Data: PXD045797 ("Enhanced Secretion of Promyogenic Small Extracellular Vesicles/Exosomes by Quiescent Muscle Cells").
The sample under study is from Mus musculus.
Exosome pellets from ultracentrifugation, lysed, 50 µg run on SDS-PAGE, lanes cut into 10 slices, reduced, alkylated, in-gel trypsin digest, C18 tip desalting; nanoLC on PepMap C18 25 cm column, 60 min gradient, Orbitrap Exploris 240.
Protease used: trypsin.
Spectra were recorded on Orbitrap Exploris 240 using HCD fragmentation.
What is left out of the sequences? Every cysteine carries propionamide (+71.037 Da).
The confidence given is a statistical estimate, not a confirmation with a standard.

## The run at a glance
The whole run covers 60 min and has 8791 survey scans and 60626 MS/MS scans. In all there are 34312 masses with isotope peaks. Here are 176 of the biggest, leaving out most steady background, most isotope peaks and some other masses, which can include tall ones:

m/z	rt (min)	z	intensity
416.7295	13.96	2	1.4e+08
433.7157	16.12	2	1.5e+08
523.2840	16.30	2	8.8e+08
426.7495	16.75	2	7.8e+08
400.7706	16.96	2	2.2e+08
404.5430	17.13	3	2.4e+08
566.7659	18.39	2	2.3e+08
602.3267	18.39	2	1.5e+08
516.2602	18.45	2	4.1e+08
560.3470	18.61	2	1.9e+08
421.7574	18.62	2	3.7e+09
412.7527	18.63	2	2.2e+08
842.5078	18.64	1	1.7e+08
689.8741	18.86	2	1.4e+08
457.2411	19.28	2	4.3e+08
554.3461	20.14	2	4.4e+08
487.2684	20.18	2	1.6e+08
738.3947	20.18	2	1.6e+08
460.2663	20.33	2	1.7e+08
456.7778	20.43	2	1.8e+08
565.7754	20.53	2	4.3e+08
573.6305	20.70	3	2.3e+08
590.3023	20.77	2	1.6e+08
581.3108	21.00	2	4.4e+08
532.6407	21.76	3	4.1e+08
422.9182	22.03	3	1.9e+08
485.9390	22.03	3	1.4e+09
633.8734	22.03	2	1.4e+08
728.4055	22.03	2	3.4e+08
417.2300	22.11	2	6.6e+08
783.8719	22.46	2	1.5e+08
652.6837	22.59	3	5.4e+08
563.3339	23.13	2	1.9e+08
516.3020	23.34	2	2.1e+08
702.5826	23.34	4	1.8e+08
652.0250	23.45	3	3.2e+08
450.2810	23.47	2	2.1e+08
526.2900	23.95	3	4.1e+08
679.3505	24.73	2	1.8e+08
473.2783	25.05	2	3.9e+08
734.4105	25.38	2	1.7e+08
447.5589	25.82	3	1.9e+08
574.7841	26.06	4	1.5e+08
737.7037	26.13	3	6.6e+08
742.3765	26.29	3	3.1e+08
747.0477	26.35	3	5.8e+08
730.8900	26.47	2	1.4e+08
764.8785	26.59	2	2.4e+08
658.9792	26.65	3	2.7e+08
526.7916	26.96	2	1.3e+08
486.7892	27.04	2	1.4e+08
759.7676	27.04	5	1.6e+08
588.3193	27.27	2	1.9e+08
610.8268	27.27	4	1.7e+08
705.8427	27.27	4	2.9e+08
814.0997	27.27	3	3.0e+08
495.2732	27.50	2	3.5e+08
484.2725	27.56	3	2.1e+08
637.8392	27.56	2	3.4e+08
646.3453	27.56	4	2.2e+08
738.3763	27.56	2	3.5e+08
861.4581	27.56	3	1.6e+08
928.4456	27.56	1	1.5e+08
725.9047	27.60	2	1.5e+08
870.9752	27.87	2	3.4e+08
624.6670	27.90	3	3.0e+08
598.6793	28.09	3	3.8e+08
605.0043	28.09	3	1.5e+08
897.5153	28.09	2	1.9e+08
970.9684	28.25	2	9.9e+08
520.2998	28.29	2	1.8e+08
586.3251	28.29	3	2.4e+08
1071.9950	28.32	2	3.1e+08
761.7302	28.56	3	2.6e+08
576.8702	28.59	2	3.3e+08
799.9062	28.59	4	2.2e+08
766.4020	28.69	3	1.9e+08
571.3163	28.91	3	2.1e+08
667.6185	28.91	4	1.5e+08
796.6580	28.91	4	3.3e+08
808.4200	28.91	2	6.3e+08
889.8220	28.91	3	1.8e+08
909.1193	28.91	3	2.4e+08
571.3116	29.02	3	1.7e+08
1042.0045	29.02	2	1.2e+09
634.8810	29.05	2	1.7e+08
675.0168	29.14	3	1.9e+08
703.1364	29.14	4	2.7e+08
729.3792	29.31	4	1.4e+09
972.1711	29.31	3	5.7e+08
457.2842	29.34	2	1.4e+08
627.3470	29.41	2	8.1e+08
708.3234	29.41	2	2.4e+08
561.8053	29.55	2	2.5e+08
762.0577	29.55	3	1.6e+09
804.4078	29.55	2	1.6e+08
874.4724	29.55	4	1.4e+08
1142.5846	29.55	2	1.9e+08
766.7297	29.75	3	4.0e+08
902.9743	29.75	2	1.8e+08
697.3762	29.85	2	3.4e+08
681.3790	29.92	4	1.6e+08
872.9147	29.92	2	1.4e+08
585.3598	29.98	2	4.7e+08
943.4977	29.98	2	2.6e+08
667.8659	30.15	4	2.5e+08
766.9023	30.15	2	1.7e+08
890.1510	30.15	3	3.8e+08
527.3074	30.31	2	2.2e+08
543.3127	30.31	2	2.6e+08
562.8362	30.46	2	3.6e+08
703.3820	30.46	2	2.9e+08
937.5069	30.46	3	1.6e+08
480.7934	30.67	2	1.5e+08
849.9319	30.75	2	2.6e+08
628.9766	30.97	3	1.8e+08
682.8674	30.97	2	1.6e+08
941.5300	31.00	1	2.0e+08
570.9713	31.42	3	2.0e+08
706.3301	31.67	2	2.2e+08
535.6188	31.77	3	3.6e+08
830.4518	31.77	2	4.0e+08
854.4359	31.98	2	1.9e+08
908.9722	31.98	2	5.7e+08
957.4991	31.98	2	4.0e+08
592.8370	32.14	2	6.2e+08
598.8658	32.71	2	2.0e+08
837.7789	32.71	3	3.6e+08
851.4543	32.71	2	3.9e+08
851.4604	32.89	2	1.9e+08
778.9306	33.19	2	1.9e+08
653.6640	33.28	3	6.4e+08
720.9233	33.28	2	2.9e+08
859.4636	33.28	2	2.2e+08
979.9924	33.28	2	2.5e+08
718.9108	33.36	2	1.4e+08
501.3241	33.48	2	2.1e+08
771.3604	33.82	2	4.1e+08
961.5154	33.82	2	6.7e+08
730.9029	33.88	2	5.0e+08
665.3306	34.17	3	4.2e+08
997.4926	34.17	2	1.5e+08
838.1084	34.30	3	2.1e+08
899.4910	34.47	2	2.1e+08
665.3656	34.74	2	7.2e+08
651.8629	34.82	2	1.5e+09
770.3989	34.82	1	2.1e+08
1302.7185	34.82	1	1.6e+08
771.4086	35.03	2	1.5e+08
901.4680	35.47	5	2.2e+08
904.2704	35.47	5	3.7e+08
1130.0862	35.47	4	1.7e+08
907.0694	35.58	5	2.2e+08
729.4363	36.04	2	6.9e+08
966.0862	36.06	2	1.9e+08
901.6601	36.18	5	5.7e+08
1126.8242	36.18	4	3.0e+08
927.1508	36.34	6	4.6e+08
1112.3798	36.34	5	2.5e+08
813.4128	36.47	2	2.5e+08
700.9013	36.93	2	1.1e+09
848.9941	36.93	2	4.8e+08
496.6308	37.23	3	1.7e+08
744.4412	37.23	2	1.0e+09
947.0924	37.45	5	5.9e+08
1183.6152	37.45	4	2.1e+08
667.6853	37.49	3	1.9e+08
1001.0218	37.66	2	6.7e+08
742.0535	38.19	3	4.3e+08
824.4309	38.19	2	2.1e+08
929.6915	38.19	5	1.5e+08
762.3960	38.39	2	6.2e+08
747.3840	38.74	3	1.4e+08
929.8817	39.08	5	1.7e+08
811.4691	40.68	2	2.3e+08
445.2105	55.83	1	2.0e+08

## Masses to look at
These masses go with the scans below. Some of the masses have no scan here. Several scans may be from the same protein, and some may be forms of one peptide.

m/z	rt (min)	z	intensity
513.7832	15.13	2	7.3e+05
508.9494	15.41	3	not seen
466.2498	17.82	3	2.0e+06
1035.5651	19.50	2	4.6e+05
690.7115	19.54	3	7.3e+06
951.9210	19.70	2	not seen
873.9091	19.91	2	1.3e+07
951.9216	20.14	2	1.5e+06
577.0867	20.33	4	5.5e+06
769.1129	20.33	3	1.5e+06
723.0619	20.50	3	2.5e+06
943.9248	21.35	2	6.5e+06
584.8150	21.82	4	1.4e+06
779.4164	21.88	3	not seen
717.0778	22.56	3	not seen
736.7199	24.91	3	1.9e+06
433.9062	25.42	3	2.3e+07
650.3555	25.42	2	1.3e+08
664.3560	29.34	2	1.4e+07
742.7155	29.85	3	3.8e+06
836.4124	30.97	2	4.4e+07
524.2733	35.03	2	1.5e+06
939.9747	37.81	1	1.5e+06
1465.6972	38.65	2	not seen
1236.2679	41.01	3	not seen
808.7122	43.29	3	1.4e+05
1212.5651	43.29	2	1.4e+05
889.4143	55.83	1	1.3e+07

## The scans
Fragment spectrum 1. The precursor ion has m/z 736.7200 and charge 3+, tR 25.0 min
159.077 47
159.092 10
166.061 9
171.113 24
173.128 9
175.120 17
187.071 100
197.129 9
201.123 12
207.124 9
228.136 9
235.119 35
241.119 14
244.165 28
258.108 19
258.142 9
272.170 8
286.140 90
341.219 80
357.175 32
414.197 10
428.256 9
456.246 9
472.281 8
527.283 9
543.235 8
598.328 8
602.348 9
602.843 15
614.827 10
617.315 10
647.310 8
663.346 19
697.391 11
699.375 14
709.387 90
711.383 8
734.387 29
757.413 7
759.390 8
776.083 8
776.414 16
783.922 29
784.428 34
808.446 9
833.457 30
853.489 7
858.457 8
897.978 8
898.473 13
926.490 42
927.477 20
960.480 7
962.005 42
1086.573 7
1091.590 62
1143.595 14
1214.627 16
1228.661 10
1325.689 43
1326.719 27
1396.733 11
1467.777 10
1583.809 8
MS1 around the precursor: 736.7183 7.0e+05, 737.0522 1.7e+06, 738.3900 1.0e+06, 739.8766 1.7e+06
Possible sequences:
1. DAVAGEVVAAPHPWVPPSSPPK (99%)
Source protein: Junctional sarcoplasmic reticulum protein 1 (Jsrp1, Q3MI48)
Fragment matches: 159.08 is a2 | 159.09 is imm. W | 171.11 is y3^2 | 187.07 is b2 | 197.13 is int. VP | 207.12 is int. PH-CO | 228.14 is int. VAG | 235.12 is int. PH | 244.17 is y2 | 258.11 is int. AGE | 258.14 is y5^2 | 286.14 is b3 | 341.22 is y3 | 357.18 is b4 | 414.20 is b5 | 428.26 is y4 | 543.24 is b6 | 614.83 is y11^2 | 617.32 is int. PHPWV | 663.35 is y12^2 | 709.39 is y7 | 734.39 is y14^2 | 783.92 is y15^2 | 784.43 is y15^2 13C | 808.45 is y8 | 833.46 is y16^2 | 897.98 is y17^2 | 898.47 is y17^2 13C | 926.49 is y18^2 | 962.01 is y19^2 | 1091.59 is y10 | 1214.63 is b13 | 1228.66 is y11 | 1325.69 is y12 | 1396.73 is y13 | 1467.78 is y14

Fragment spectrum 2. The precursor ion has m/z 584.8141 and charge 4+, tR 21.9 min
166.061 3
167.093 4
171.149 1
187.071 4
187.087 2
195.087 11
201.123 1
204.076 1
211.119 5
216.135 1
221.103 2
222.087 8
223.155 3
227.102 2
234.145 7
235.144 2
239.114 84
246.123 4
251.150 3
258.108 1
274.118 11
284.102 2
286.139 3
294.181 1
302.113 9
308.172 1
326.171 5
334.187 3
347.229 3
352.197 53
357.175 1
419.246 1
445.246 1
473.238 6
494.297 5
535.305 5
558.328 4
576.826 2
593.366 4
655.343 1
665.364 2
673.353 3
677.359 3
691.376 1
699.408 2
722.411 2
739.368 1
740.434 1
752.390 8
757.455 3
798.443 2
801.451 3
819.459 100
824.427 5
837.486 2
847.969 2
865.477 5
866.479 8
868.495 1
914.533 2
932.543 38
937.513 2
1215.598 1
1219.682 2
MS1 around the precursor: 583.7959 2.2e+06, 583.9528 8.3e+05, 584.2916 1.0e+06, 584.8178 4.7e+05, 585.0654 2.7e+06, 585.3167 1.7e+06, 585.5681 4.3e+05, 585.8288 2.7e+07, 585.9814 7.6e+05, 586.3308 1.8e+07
Compared with scan 1, the neutral mass is about 128.09 Da heavier. Recurring here: that scan's b2, b3 and b4. Moved by the same mass, divided by the ion's charge: scan 1's y7 to 837.49 (y8 here), y10 to 1219.68 (y11 here), y14^2 to 798.44 (y15^2 here), y15^2 to 847.97 (y16^2 here).
Possible sequences:
1. DAVAGEVVAAPHPWVPPSSPPKK (90%)
Source protein: Junctional sarcoplasmic reticulum protein 1 (Jsrp1, Q3MI48)
Fragment matches: 187.07 is b2 | 258.11 is int. AGE | 286.14 is b3 | 294.18 is int. VPP | 357.18 is b4 | 419.25 is y8^2 | 722.41 is y7-H2O | 740.43 is y7 | 798.44 is y15^2 | 819.46 is y8-H2O | 837.49 is y8 | 847.97 is y16^2 | 1219.68 is y11

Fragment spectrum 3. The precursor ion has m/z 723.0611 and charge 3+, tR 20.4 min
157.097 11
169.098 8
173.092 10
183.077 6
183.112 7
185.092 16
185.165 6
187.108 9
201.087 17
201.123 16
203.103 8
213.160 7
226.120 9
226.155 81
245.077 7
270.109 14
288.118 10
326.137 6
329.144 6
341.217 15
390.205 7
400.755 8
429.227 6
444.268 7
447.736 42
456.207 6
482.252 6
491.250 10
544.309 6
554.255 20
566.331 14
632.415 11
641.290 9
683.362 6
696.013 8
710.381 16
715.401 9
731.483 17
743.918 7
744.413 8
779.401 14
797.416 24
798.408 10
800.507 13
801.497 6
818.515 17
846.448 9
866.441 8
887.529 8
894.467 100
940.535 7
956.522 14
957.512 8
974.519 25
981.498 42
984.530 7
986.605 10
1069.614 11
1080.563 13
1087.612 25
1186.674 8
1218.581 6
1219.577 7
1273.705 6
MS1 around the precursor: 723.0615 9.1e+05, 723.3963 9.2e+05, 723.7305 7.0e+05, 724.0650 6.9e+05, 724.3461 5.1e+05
Possible sequences:
1. EASPAPKPPVLVSPSGSPQPKP (99%)
Source protein: Junctional sarcoplasmic reticulum protein 1 (Jsrp1, Q3MI48)
Fragment matches: 157.10 is int. SP-CO | 169.10 is int. PA | 173.09 is a2 | 183.08 is b2-H2O | 185.09 is int. SP | 185.17 is int. VL-CO | 187.11 is int. VS | 201.09 is b2 | 213.16 is int. VL | 226.12 is int. PQ | 226.16 is y2-H2O | 270.11 is b3-H2O | 288.12 is b3 | 329.14 is int. SPSG | 341.22 is y3 | 390.21 is y8-H2O^2 | 429.23 is b9-H2O^2 | 447.74 is y9^2 | 456.21 is b5 | 491.25 is y10^2 | 544.31 is b11^2 | 554.26 is int. PSGSPQ | 566.33 is y5 | 632.42 is int. PKPPVL | 710.38 is y7 | 743.92 is y15^2 | 744.41 is y15^2 13C | 779.40 is y8-H2O | 797.42 is y8 | 894.47 is y9 | 940.54 is y19^2 | 956.52 is b10-H2O | 974.52 is b10 | 981.50 is y10 | 1080.56 is y11 | 1087.61 is b11 | 1186.67 is b12 | 1273.71 is b13

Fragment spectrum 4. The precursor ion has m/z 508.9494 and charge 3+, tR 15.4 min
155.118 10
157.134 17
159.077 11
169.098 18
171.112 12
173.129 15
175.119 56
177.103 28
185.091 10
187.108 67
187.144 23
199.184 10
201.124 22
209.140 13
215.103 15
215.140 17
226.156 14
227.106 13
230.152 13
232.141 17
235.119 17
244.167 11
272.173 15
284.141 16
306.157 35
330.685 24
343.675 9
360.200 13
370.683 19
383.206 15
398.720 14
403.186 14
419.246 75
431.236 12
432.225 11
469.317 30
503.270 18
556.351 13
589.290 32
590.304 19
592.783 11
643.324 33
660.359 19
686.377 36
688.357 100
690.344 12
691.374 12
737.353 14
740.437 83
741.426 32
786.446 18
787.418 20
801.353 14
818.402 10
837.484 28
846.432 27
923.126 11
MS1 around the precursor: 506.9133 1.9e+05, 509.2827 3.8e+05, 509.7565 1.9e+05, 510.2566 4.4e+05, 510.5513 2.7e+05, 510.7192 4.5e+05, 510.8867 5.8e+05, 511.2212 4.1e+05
Against scan 2, this peptide measures about 811.40 Da lighter. The peaks in common include that scan's y7, y8 and y8^2.
Possible sequences:
1. APHPWVPPSSPPKK (98%)
Source protein: Junctional sarcoplasmic reticulum protein 1 (Jsrp1, Q3MI48)
Fragment matches: 169.10 is b2 | 306.16 is b3 | 383.21 is int. PWV | 419.25 is y8^2 | 469.32 is y4 | 503.27 is p-NH3^3 | 556.35 is y5 | 589.29 is b5 | 688.36 is b6 | 740.44 is y7 | 837.48 is y8

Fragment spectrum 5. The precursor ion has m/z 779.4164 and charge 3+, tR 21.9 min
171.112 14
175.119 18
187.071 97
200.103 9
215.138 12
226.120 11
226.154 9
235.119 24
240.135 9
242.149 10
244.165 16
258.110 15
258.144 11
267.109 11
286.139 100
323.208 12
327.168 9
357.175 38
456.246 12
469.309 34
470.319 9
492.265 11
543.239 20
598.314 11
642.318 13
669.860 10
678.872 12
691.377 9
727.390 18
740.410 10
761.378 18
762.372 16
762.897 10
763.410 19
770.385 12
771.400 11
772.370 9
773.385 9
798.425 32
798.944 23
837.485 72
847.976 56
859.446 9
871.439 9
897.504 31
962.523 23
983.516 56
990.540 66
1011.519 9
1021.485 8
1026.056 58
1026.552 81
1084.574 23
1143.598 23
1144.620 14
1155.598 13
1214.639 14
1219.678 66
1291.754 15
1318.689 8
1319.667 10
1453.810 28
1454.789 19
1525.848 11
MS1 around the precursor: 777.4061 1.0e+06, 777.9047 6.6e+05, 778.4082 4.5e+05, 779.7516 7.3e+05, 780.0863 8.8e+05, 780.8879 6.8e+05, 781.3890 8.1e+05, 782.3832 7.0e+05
Same neutral mass as scan 2, in a different charge state and at about the same time. The peaks in common include scan 2's b2, b3, b4, y8, y11, y15^2 and y16^2.
Possible sequences:
1. DAVAGEVVAAPHPWVPPSSPPKK (95%)
Source protein: Junctional sarcoplasmic reticulum protein 1 (Jsrp1, Q3MI48)
Fragment matches: 171.11 is int. AV | 187.07 is b2 | 226.15 is int. PK | 235.12 is int. PH | 240.14 is int. AAP | 242.15 is int. AVA | 258.11 is int. AGE | 258.14 is a3 | 286.14 is b3 | 323.21 is int. PPK | 357.18 is b4 | 469.31 is y4 | 543.24 is b6 | 642.32 is b7 | 669.86 is y12-H2O^2 | 678.87 is y12^2 | 727.39 is y13^2 | 798.43 is y15^2 | 837.49 is y8 | 847.98 is y16^2 | 897.50 is y17^2 | 990.54 is y19^2 | 1026.06 is y20^2 | 1026.55 is y20^2 13C | 1214.64 is b13 | 1219.68 is y11 | 1453.81 is y13

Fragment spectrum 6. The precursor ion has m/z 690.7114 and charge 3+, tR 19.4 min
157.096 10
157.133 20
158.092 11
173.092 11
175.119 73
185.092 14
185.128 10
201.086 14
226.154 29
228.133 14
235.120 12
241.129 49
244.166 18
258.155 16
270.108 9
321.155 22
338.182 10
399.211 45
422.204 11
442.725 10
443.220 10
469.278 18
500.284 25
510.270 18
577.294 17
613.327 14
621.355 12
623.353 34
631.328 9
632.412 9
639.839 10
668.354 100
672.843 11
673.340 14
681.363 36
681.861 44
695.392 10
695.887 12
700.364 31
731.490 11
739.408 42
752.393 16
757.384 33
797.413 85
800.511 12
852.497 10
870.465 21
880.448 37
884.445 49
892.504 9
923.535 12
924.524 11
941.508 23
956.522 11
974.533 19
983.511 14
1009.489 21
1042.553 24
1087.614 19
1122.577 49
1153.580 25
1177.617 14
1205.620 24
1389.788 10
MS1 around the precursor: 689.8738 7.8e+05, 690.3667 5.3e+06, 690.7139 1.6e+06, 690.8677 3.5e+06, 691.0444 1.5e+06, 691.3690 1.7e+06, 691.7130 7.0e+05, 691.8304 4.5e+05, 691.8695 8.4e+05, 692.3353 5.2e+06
Compared with scan 3, the neutral mass is about 97.05 Da lighter. Shared peaks include that scan's b2, b10 and b11. Shifted by that mass: that scan's y3 to 244.17 (y2 here), y5 to 469.28 (y4 here), y7 to 613.33 (y6 here), y8 to 700.36 (y7 here), y9 to 797.41 (y8 here).
Possible sequences:
1. EASPAPKPPVLVSPSGSPQPK (99%)
Source protein: Junctional sarcoplasmic reticulum protein 1 (Jsrp1, Q3MI48)
Fragment matches: 173.09 is a2 | 201.09 is b2 | 226.15 is y2-H2O | 244.17 is y2 | 270.11 is b3-H2O | 399.21 is y8^2 | 442.73 is y9^2 | 469.28 is y4 | 613.33 is y6 | 632.41 is int. PKPPVL | 681.36 is b7 | 695.39 is y14^2 | 695.89 is y14^2 13C | 700.36 is y7 | 797.41 is y8 | 884.45 is y9 | 956.52 is b10-H2O | 974.53 is b10 | 983.51 is y10 | 1087.61 is b11 | 1389.79 is y14

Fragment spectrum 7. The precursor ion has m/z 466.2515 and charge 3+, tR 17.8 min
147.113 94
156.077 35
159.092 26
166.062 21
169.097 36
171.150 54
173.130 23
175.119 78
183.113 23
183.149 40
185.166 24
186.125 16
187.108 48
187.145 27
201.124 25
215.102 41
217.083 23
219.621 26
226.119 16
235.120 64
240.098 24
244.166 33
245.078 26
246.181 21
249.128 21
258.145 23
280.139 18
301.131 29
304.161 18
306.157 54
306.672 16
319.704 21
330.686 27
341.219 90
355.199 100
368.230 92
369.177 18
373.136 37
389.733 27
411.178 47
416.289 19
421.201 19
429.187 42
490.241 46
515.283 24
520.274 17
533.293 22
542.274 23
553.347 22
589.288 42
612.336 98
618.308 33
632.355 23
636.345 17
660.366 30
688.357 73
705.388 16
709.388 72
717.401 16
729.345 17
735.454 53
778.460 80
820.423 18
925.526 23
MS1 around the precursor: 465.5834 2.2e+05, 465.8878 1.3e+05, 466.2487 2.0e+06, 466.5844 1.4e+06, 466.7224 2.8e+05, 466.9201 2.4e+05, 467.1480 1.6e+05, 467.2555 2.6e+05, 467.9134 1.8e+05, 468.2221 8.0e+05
Against scan 4, this peptide measures about 128.09 Da lighter. Recurring here: scan 4's b2, b3, b5 and b6. Moved by the same mass, divided by the ion's charge: scan 4's y4 to 341.22 (y3 here), y7 to 612.34 (y6 here), y8 to 709.39 (y7 here), y8^2 to 355.20 (y7^2 here).
Possible sequences:
1. APHPWVPPSSPPK (99%)
Source protein: Junctional sarcoplasmic reticulum protein 1 (Jsrp1, Q3MI48)
Fragment matches: 147.11 is y1 | 159.09 is imm. W | 169.10 is b2 | 244.17 is y2 | 258.15 is y5^2 | 306.16 is b3 | 306.67 is y6^2 | 341.22 is y3 | 355.20 is y7^2 | 369.18 is int. PPSS | 421.20 is int. HPW | 515.28 is y5 | 589.29 is b5 | 612.34 is y6 | 660.37 is a6 | 688.36 is b6 | 709.39 is y7

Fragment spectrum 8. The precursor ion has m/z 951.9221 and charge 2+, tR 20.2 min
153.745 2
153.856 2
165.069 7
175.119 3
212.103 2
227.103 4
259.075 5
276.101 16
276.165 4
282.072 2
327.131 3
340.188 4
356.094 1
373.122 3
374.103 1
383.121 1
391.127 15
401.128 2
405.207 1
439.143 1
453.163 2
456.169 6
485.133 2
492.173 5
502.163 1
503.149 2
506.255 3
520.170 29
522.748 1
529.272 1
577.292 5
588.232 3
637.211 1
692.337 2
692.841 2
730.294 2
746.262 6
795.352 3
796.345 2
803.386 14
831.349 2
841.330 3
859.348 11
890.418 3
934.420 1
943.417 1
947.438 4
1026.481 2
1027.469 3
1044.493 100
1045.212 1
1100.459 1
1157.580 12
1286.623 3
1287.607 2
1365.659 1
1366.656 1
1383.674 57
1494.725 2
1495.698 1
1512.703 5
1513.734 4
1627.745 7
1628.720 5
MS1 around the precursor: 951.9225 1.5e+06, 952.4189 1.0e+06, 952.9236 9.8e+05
Possible sequences:
1. M[+15.9949]QDEPELPGSPEATETR (99%)
Source protein: Junctional sarcoplasmic reticulum protein 1 (Jsrp1, Q3MI48)
Fragment matches: 175.12 is y1 | 212.10 is b2-CH4SO | 227.10 is int. EP | 259.08 is b2-NH3 | 276.10 is b2 | 276.17 is y2 | 327.13 is b3-CH4SO | 340.19 is int. PEL | 373.12 is b3-H2O | 374.10 is b3-NH3 | 391.13 is b3 | 405.21 is y3 | 456.17 is b4-CH4SO | 492.17 is a4 | 502.16 is b4-H2O | 503.15 is b4-NH3 | 506.26 is y4 | 520.17 is b4 | 522.75 is y10^2 | 577.29 is y5 | 692.34 is y13^2 | 692.84 is y13^2 13C | 746.26 is b6 | 795.35 is b7-CH4SO | 803.39 is y7 | 831.35 is a7 | 841.33 is b7-H2O | 859.35 is b7 | 890.42 is y8 | 943.42 is p-NH3^2 | 947.44 is y9 | 1026.48 is y10-H2O | 1027.47 is y10-NH3 | 1044.49 is y10 | 1100.46 is b10 | 1157.58 is y11 | 1286.62 is y12 | 1365.66 is y13-H2O | 1366.66 is y13-NH3 | 1383.67 is y13 | 1495.70 is y14-NH3 | 1512.70 is y14 | 1627.75 is y15

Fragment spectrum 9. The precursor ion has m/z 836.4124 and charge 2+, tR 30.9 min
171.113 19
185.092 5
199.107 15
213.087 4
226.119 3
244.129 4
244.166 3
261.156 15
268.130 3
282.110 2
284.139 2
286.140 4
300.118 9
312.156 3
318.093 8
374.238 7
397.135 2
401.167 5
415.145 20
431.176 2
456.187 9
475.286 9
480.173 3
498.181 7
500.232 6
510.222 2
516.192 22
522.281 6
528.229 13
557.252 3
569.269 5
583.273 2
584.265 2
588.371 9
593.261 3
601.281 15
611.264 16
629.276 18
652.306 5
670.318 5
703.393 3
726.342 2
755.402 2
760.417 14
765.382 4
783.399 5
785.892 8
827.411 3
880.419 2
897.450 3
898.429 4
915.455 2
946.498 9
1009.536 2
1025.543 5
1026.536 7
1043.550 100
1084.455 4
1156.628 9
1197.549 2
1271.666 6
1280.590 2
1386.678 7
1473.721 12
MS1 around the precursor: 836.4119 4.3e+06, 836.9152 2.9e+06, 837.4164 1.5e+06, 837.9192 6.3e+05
Possible sequences:
1. TPSDDLPWGDLTLNK (99%)
Source protein: Junctional sarcoplasmic reticulum protein 1 (Jsrp1, Q3MI48)
Fragment matches: 171.11 is a2 | 185.09 is int. PS | 199.11 is b2 | 244.13 is y2-NH3 | 261.16 is y2 | 268.13 is b3-H2O | 282.11 is int. PSD-H2O | 284.14 is int. PW | 286.14 is b3 | 300.12 is int. PSD | 318.09 is int. SDD | 374.24 is y3 | 401.17 is b4 | 415.15 is int. PSDD | 431.18 is int. SDDL | 456.19 is int. PWGD | 475.29 is y4 | 498.18 is b5-H2O | 516.19 is b5 | 522.28 is y9^2 | 528.23 is int. PSDDL | 569.27 is int. PWGDL | 588.37 is y5 | 601.28 is a6 | 611.26 is b6-H2O | 629.28 is b6 | 670.32 is int. PWGDLT | 703.39 is y6 | 760.42 is y7 | 785.89 is y14^2 | 827.41 is p-H2O^2 | 946.50 is y8 | 1025.54 is y9-H2O | 1026.54 is y9-NH3 | 1043.55 is y9 | 1084.46 is b10 | 1156.63 is y10 | 1197.55 is b11 | 1271.67 is y11 | 1280.59 is b12-H2O | 1386.68 is y12 | 1473.72 is y13

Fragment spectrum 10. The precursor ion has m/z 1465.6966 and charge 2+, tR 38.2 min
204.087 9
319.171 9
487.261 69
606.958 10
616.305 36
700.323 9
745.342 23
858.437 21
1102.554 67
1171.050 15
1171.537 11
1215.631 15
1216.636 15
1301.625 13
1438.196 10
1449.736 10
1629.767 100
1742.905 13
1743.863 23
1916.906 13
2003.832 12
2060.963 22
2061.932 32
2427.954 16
Possible sequences:
1. GLEDLDGGLGSCLPSDDLPFLEEPASGR (90%)
Source protein: Junctional sarcoplasmic reticulum protein 1 (Jsrp1, Q3MI48)
Fragment matches: 319.17 is y3 | 487.26 is y5 | 616.31 is y6 | 700.32 is b7 | 745.34 is y7 | 858.44 is y8 | 1102.55 is y10 | 1215.63 is y11 | 1216.64 is y11 13C | 1301.63 is b13 | 1629.77 is y15 | 1916.91 is y17 | 2060.96 is y19

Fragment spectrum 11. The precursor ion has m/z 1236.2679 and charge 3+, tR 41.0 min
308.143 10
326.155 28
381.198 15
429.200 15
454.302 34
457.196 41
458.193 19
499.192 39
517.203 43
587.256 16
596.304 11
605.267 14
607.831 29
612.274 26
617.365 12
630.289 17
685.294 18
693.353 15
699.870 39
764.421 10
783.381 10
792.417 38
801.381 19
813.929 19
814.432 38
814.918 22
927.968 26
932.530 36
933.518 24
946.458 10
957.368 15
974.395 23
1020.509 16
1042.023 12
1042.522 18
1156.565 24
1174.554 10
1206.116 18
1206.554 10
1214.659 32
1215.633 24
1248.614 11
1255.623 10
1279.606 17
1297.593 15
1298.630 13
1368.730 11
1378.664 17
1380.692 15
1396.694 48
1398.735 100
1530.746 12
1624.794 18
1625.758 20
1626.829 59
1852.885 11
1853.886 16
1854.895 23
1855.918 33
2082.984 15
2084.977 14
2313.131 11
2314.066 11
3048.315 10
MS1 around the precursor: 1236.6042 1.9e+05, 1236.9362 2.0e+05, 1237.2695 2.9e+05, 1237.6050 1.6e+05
Possible sequences:
1. GGGGGFTAPVGGPDGIVPMPMPMPMPSPNAPFAYPLPK (90%)
Source protein: IST1 homolog (Ist1, Q9CX00)
Fragment matches: 326.16 is int. PMP | 454.30 is y4 | 457.20 is int. PMPM | 587.26 is b8-H2O | 605.27 is b8 | 607.83 is y11^2 | 617.37 is y5 | 699.87 is y13^2 | 783.38 is b10-H2O | 801.38 is b10 | 813.93 is y15^2 | 927.97 is y17^2 | 932.53 is y8 | 1042.02 is y19^2 | 1042.52 is y19^2 13C | 1214.66 is y11 | 1279.61 is b16-H2O | 1297.59 is b16 | 1378.66 is b17-H2O | 1396.69 is b17 | 1398.74 is y13 | 1624.79 is b19 | 1626.83 is y15 | 1852.89 is b21 | 1853.89 is b21 13C | 1854.90 is y17 | 2082.98 is y19

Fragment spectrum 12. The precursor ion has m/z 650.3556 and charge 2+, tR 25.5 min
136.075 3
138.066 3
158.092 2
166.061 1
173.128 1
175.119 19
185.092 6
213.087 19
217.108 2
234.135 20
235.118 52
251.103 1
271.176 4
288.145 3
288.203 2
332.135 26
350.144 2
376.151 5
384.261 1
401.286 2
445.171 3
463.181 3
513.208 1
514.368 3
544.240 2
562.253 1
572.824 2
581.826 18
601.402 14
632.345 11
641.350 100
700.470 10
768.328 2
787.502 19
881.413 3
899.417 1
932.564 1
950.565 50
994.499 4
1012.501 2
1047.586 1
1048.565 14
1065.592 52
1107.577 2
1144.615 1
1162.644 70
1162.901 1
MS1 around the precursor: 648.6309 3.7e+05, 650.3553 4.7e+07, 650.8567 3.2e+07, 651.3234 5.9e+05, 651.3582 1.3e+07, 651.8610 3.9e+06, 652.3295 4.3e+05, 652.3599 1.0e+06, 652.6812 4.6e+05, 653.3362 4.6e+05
Possible sequences:
1. HPDYSVSLLLR (99%)
Fragment matches: 136.08 is imm. Y | 158.09 is y1-NH3 | 175.12 is y1 | 185.09 is int. PD-CO | 213.09 is int. PD | 217.11 is b2-H2O | 235.12 is b2 | 251.10 is int. YS | 271.18 is y2-NH3 | 288.20 is y2 | 332.14 is b3-H2O | 350.14 is b3 | 376.15 is int. PDY | 384.26 is y3-NH3 | 401.29 is y3 | 463.18 is int. PDYS | 513.21 is b4 | 514.37 is y4 | 562.25 is int. PDYSV | 572.82 is y10-H2O^2 | 581.83 is y10^2 | 601.40 is y5 | 641.35 is p-H2O^2 | 700.47 is y6 | 768.33 is b7-H2O | 787.50 is y7 | 881.41 is b8-H2O | 899.42 is b8 | 950.57 is y8 | 994.50 is b9-H2O | 1012.50 is b9 | 1047.59 is y9-H2O | 1048.57 is y9-NH3 | 1065.59 is y9 | 1107.58 is b10-H2O | 1162.64 is y10

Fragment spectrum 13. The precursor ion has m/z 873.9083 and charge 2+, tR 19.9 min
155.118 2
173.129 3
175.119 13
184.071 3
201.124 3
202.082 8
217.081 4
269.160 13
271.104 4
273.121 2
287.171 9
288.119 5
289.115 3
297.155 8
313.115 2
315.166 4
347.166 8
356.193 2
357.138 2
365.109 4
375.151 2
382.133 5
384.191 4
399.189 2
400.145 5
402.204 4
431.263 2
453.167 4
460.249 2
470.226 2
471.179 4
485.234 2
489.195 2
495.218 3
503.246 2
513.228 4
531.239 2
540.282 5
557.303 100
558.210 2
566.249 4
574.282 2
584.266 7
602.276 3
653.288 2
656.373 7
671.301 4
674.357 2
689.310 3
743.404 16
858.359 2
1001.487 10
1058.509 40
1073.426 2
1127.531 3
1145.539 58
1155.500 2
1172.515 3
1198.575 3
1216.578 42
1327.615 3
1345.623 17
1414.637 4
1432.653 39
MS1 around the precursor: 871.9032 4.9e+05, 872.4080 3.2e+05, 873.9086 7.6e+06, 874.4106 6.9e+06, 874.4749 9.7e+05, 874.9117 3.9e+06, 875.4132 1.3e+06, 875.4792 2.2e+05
Possible sequences:
1. GGSISEASGEESVPLGDR (99%)
Source protein: Junctional sarcoplasmic reticulum protein 1 (Jsrp1, Q3MI48)
Fragment matches: 173.13 is int. SI-CO | 175.12 is y1 | 184.07 is b3-H2O | 201.12 is int. SI | 202.08 is b3 | 217.08 is int. SE | 273.12 is y2-NH3 | 287.17 is a4 | 288.12 is int. SEA | 297.16 is b4-H2O | 315.17 is b4 | 347.17 is y3 | 375.15 is int. SEAS | 384.19 is b5-H2O | 460.25 is y4 | 503.25 is a6 | 513.23 is b6-H2O | 531.24 is b6 | 540.28 is y5-NH3 | 557.30 is y5 | 574.28 is a7 | 584.27 is b7-H2O | 602.28 is b7 | 656.37 is y6 | 671.30 is b8-H2O | 689.31 is b8 | 743.40 is y7 | 1001.49 is y9 | 1058.51 is y10 | 1073.43 is b12-H2O | 1127.53 is y11-H2O | 1145.54 is y11 | 1198.58 is y12-H2O | 1216.58 is y12 | 1327.62 is y13-H2O | 1345.62 is y13 | 1414.64 is y14-H2O | 1432.65 is y14

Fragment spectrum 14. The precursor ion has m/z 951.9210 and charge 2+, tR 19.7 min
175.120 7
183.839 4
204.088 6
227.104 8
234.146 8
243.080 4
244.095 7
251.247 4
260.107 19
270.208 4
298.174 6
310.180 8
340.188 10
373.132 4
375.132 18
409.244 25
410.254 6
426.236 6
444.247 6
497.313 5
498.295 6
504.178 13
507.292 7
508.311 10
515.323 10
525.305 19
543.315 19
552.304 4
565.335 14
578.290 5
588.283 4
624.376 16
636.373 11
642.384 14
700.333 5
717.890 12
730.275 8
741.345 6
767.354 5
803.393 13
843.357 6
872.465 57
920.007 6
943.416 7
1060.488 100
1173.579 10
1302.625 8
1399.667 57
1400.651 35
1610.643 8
Possible sequences:
1. MQDEPELP[+15.9949]GSPEATETR (70%)
Source protein: Junctional sarcoplasmic reticulum protein 1 (Jsrp1, Q3MI48), if the peptide is right
Fragment matches: 175.12 is y1 | 227.10 is int. EP | 243.08 is b2-NH3 | 244.10 is int. QD | 260.11 is b2 | 340.19 is int. PEL | 375.13 is b3 | 504.18 is b4 | 578.29 is y11-H2O^2 | 700.33 is y13^2 | 730.28 is b6 | 803.39 is y7 | 843.36 is b7 | 943.42 is p-NH3^2 | 1060.49 is y10 | 1173.58 is y11 | 1302.63 is y12 | 1399.67 is y13 | 1610.64 is b15-NH3

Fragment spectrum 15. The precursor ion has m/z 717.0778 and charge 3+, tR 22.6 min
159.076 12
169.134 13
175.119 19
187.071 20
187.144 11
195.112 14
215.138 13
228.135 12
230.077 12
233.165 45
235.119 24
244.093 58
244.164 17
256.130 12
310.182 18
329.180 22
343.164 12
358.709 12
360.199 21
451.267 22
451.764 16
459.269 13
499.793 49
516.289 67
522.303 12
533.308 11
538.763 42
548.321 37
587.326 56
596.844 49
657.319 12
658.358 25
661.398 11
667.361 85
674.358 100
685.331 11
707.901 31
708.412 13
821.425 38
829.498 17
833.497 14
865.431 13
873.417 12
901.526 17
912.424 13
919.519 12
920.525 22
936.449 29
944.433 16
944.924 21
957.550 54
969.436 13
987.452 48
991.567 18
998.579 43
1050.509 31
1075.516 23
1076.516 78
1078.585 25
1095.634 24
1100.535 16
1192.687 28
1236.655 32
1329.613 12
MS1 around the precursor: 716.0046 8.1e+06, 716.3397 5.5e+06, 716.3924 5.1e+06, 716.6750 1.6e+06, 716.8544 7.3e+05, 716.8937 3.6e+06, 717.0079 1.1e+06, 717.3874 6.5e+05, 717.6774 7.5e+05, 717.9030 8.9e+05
Possible sequences:
1. KPQAPPPLQPPPPPLQPPPR (90%)
Source protein: Junctional sarcoplasmic reticulum protein 1 (Jsrp1, Q3MI48)
Fragment matches: 175.12 is y1 | 310.18 is b6^2 | 358.71 is b7^2 | 451.27 is y8^2 | 499.79 is y9^2 | 522.30 is b5 | 533.31 is int. PPPLQ | 548.32 is y10^2 | 596.84 is y11^2 | 829.50 is b8 | 901.53 is y8 | 957.55 is b9 | 998.58 is y9 | 1095.63 is y10 | 1192.69 is y11
Probable co-eluting peptide: LTGFHETSNINDFSAGVANR (3+), giving 215.14 is b2 | 360.20 is y3 | 459.27 is y4 | 516.29 is y5 | 587.33 is y6 | 674.36 is y7 | 685.33 is b6 | 821.43 is y8 | 936.45 is y9 | 987.45 is b9 | 1100.54 is b10 | 1329.61 is b12

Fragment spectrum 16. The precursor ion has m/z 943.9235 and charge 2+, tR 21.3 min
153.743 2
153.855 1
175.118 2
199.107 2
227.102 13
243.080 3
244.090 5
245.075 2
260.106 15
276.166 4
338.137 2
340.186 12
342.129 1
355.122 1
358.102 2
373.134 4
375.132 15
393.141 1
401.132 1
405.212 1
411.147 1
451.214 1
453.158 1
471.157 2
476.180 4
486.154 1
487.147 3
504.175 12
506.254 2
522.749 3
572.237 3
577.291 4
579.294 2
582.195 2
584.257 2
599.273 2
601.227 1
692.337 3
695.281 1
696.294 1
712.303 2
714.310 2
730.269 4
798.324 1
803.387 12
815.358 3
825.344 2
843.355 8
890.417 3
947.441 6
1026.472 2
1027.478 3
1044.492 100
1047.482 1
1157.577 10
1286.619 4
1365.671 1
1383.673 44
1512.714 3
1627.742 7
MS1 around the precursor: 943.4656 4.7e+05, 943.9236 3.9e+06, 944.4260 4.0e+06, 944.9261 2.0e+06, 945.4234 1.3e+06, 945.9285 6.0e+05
Compared with scan 8, this peptide measures about 16.00 Da lighter. Recurring here: that scan's y10, y10^2, y11, y12, y13, y13^2, y14 and y15. Moved by the same mass: that scan's b2 to 260.11, b3 to 375.13, b4 to 504.18, b6 to 730.27, b7 to 843.36.
Possible sequences:
1. MQDEPELPGSPEATETR (99%)
Source protein: Junctional sarcoplasmic reticulum protein 1 (Jsrp1, Q3MI48)
Fragment matches: 175.12 is y1 | 199.11 is int. EP-CO | 227.10 is int. EP | 243.08 is b2-NH3 | 244.09 is int. QD | 245.08 is int. DE | 260.11 is b2 | 276.17 is y2 | 340.19 is int. PEL | 342.13 is int. DEP | 355.12 is int. QDE-H2O | 358.10 is b3-NH3 | 373.13 is int. QDE | 375.13 is b3 | 405.21 is y3 | 476.18 is a4 | 487.15 is b4-NH3 | 504.18 is b4 | 506.25 is y4 | 522.75 is y10^2 | 577.29 is y5 | 579.29 is y11^2 | 601.23 is b5 | 692.34 is y13^2 | 730.27 is b6 | 803.39 is y7 | 815.36 is a7 | 825.34 is b7-H2O | 843.36 is b7 | 890.42 is y8 | 947.44 is y9 | 1044.49 is y10 | 1157.58 is y11 | 1286.62 is y12 | 1365.67 is y13-H2O | 1383.67 is y13 | 1512.71 is y14 | 1627.74 is y15

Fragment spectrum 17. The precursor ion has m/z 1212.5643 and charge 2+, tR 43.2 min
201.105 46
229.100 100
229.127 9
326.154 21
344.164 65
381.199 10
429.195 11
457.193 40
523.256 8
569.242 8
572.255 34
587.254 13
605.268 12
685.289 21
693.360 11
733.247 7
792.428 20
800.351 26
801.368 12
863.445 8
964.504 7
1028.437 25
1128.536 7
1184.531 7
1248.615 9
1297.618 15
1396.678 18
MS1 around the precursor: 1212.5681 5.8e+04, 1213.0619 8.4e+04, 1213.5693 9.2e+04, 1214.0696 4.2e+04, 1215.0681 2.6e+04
Compared with scan 11, the neutral mass is about 1282.67 Da lighter. The peaks in common include scan 11's b8, b16 and b17. Moved by the same mass: that scan's y15 to 344.16 (y3 here).
Possible sequences:
1. GGGGGFTAPVGGPDGIVPMPMPMPMP (90%)
Source protein: IST1 homolog (Ist1, Q9CX00)
Fragment matches: 229.10 is y2-H2O | 326.15 is y3-H2O | 344.16 is y3 | 457.19 is y4-H2O | 572.26 is y5 | 587.25 is b8-H2O | 605.27 is b8 | 685.29 is int. PMPMPM | 800.35 is y7 | 1028.44 is y9 | 1184.53 is b15 | 1297.62 is b16 | 1396.68 is b17

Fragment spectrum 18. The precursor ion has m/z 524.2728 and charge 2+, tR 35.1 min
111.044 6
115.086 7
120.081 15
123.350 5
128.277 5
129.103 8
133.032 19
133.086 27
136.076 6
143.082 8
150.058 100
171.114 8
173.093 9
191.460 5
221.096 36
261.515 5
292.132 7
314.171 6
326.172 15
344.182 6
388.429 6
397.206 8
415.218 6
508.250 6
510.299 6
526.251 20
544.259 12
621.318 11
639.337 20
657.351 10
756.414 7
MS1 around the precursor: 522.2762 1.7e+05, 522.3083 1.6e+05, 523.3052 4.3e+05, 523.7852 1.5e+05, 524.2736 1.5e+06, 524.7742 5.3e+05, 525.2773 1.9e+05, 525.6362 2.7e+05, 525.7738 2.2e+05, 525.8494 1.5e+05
Possible sequences:
1. EAIETIVAAM (98%)
Source protein: Guanine nucleotide-binding protein G(s) subunit alpha isoforms XLas (Gnas, Q6R0H7)
Fragment matches: 115.09 is int. AA-CO | 143.08 is int. AA | 150.06 is y1 | 171.11 is int. VA | 173.09 is a2 | 221.10 is y2 | 292.13 is y3 | 314.17 is b3 | 326.17 is int. IET-H2O | 344.18 is int. IET | 415.22 is int. AIET | 526.25 is b5-H2O | 544.26 is b5 | 639.34 is b6-H2O | 657.35 is b6 | 756.41 is b7

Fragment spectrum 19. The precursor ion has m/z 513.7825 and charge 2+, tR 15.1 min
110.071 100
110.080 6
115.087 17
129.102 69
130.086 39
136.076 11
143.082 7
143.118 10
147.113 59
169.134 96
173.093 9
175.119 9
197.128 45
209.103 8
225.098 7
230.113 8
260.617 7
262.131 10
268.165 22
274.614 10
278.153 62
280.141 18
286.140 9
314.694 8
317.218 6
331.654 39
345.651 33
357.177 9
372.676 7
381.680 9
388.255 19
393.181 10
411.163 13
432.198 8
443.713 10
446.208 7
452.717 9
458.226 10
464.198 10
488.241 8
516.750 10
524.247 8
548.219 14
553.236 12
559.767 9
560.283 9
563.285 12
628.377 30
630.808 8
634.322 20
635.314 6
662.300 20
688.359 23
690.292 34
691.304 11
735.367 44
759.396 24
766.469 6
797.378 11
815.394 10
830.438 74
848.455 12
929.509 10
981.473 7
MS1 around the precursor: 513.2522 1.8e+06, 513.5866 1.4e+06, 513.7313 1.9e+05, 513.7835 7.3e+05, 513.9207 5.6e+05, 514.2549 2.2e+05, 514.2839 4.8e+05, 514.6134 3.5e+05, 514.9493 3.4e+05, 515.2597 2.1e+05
Possible sequences:
1. PVAAGAGDAGLK (99%)
Source protein: Junctional sarcoplasmic reticulum protein 1 (Jsrp1, Q3MI48)
Fragment matches: 129.10 is y1-H2O | 130.09 is y1-NH3 | 147.11 is y1 | 169.13 is a2 | 197.13 is b2 | 268.17 is b3 | 317.22 is y3 | 357.18 is int. DAGL | 388.26 is y4 | 688.36 is y8 | 759.40 is y9 | 830.44 is y10 | 929.51 is y11

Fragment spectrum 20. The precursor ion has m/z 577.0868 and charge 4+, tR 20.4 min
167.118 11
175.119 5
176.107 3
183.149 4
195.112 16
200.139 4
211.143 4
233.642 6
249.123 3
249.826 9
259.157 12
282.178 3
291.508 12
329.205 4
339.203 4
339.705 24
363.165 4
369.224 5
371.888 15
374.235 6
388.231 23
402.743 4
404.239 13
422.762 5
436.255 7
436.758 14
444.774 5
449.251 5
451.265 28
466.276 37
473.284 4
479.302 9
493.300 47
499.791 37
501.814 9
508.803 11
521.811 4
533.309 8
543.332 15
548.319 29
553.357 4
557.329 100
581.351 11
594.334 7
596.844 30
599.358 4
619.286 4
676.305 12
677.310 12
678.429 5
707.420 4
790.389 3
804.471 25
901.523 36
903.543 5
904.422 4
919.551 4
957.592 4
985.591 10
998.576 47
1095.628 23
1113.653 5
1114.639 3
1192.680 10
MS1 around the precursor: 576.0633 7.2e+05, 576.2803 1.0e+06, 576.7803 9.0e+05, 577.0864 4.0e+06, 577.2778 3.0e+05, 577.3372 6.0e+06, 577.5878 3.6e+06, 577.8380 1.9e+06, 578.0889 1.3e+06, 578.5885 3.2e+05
Compared with scan 15, the neutral mass is about 156.11 Da heavier. The peaks in common include that scan's y8, y8^2, y9, y9^2, y10, y10^2, y11 and y11^2. Moved by the same mass, divided by the ion's charge: that scan's b6^2 to 388.23 (b7^2 here), b7^2 to 436.76 (b8^2 here), b8 to 985.59 (b9 here), b9 to 1113.65 (b10 here).
Possible sequences:
1. RKPQAPPPLQPPPPPLQPPPR (99%)
Source protein: Junctional sarcoplasmic reticulum protein 1 (Jsrp1, Q3MI48)
Fragment matches: 167.12 is int. PP-CO | 175.12 is y1 | 183.15 is int. PL-CO | 195.11 is int. PP | 211.14 is int. PL | 233.64 is y4^2 | 259.16 is b7^3 | 291.51 is b8^3 | 329.21 is b9^3 | 339.20 is int. PLQ | 339.71 is b6^2 | 369.22 is y3 | 371.89 is b10^3 | 388.23 is b7^2 | 402.74 is y7^2 | 404.24 is b11^3 | 436.26 is int. PPLQ | 436.76 is b8^2 | 449.25 is y4-NH3 | 451.27 is y8^2 | 466.28 is y4 | 493.30 is b9^2 | 499.79 is y9^2 | 533.31 is int. PPPLQ | 548.32 is y10^2 | 553.36 is a5 | 557.33 is b10^2 | 581.35 is b5 | 594.33 is y5 | 596.84 is y11^2 | 599.36 is int. PPPPPL | 707.42 is y6 | 804.47 is y7 | 901.52 is y8 | 957.59 is a9 | 985.59 is b9 | 998.58 is y9 | 1095.63 is y10 | 1113.65 is b10 | 1192.68 is y11

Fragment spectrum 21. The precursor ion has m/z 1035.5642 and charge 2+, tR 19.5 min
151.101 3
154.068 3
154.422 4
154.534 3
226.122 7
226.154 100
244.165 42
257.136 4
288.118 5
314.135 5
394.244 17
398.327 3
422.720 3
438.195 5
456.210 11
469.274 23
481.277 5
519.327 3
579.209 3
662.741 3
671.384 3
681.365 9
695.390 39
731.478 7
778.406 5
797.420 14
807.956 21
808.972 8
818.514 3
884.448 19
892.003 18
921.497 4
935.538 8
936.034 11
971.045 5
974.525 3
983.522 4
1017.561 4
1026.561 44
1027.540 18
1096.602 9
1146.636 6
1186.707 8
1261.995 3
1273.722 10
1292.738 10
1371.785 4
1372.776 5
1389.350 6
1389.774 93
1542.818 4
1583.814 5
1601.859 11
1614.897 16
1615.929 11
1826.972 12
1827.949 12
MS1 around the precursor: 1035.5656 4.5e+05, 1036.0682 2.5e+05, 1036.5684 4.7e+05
The same neutral mass as scan 6, at another charge and at about the same time. Shared peaks include that scan's b10, y2, y4, y8, y9, y10, y14 and y14^2.
Possible sequences:
1. EASPAPKPPVLVSPSGSPQPK (99%)
Source protein: Junctional sarcoplasmic reticulum protein 1 (Jsrp1, Q3MI48)
Fragment matches: 226.15 is y2-H2O | 244.17 is y2 | 288.12 is b3 | 394.24 is int. PAPK | 438.20 is b5-H2O | 456.21 is b5 | 469.27 is y4 | 519.33 is int. PKPPV | 681.37 is b7 | 695.39 is y14^2 | 778.41 is b8 | 797.42 is y8 | 807.96 is y16^2 | 884.45 is y9 | 892.00 is y18^2 | 935.54 is y19^2 | 936.03 is y19^2 13C | 971.05 is y20^2 | 974.53 is b10 | 983.52 is y10 | 1026.56 is p-H2O^2 | 1096.60 is y11 | 1273.72 is b13 | 1292.74 is y13 | 1371.79 is y14-H2O | 1389.77 is y14 | 1583.81 is b17-H2O | 1601.86 is b17 | 1614.90 is y16 | 1826.97 is b19

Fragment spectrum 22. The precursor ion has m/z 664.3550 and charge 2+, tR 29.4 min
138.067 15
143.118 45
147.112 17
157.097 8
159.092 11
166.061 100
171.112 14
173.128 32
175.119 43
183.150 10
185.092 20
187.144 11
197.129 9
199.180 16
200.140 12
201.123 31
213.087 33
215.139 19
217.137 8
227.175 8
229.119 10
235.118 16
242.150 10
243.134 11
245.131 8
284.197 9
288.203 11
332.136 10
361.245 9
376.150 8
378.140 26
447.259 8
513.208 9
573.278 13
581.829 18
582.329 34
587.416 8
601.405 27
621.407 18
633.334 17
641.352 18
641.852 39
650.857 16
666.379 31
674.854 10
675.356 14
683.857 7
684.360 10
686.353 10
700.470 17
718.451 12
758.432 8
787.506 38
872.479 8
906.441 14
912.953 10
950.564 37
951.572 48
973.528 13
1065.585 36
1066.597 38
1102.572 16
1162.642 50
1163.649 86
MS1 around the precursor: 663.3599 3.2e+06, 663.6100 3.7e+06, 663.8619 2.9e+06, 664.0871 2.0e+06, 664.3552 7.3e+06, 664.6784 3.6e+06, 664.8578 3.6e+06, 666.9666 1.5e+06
Against scan 12, this peptide measures about 28.00 Da heavier. Shared peaks include that scan's y2, y5, y6, y7, y8, y9, y10 and y10^2. Moved by the same mass: scan 12's b3 to 378.14.
Possible sequences:
1. [+27.9949]-HPDYSVSLLLR (90%)
Fragment matches: 138.07 is a1 | 166.06 is b1 | 175.12 is y1 | 235.12 is a2 | 288.20 is y2 | 376.15 is int. PDY | 378.14 is b3 | 581.83 is y10^2 | 601.41 is y5 | 700.47 is y6 | 787.51 is y7 | 950.56 is y8 | 1065.59 is y9 | 1066.60 is y9 13C | 1162.64 is y10

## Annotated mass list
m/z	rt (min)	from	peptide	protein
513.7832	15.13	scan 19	PVAAGAGDAGLK	Jsrp1
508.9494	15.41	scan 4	APHPWVPPSSPPKK	Jsrp1
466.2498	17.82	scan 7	APHPWVPPSSPPK	Jsrp1
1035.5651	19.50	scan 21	EASPAPKPPVLVSPSGSPQPK	Jsrp1
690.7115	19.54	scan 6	EASPAPKPPVLVSPSGSPQPK	Jsrp1
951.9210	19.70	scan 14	MQDEPELP[+15.9949]GSPEATETR (uncertain)	Jsrp1, if the peptide is right
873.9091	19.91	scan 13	GGSISEASGEESVPLGDR	Jsrp1
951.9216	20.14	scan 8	M[+15.9949]QDEPELPGSPEATETR	Jsrp1
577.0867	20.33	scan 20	RKPQAPPPLQPPPPPLQPPPR	Jsrp1
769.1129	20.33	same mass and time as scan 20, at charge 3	RKPQAPPPLQPPPPPLQPPPR	Jsrp1
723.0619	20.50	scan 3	EASPAPKPPVLVSPSGSPQPKP	Jsrp1
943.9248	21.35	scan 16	MQDEPELPGSPEATETR	Jsrp1
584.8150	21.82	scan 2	DAVAGEVVAAPHPWVPPSSPPKK	Jsrp1
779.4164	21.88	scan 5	DAVAGEVVAAPHPWVPPSSPPKK	Jsrp1
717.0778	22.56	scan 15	KPQAPPPLQPPPPPLQPPPR	Jsrp1
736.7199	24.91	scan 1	DAVAGEVVAAPHPWVPPSSPPK	Jsrp1
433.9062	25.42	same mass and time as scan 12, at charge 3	HPDYSVSLLLR	-
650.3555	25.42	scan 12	HPDYSVSLLLR	-
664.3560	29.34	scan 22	[+27.9949]-HPDYSVSLLLR	-
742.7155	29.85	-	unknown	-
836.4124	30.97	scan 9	TPSDDLPWGDLTLNK	Jsrp1
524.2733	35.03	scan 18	EAIETIVAAM	Gnas
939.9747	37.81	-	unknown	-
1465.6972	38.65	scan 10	GLEDLDGGLGSCLPSDDLPFLEEPASGR	Jsrp1
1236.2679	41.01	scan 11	GGGGGFTAPVGGPDGIVPMPMPMPMPSPNAPFAYPLPK	Ist1
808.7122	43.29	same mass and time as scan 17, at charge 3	GGGGGFTAPVGGPDGIVPMPMPMPMP	Ist1
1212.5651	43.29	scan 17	GGGGGFTAPVGGPDGIVPMPMPMPMP	Ist1
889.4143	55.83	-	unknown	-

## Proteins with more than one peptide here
- Scans 1, 2, 3, 4, 5, 6, 7, 8, 9, 10, 13, 15, 16, 19, 20 and 21: 13 peptides of Junctional sarcoplasmic reticulum protein 1 (Jsrp1, Q3MI48). These scans cover residues 5-32, 57-68, 95-130, 150-194, 201-217 and 221-238 of its 332 residues. Scan 14 may belong here too.
- Scans 11 and 17: 2 peptides of IST1 homolog (Ist1, Q9CX00). These scans cover residues 212-249 of its 362 residues.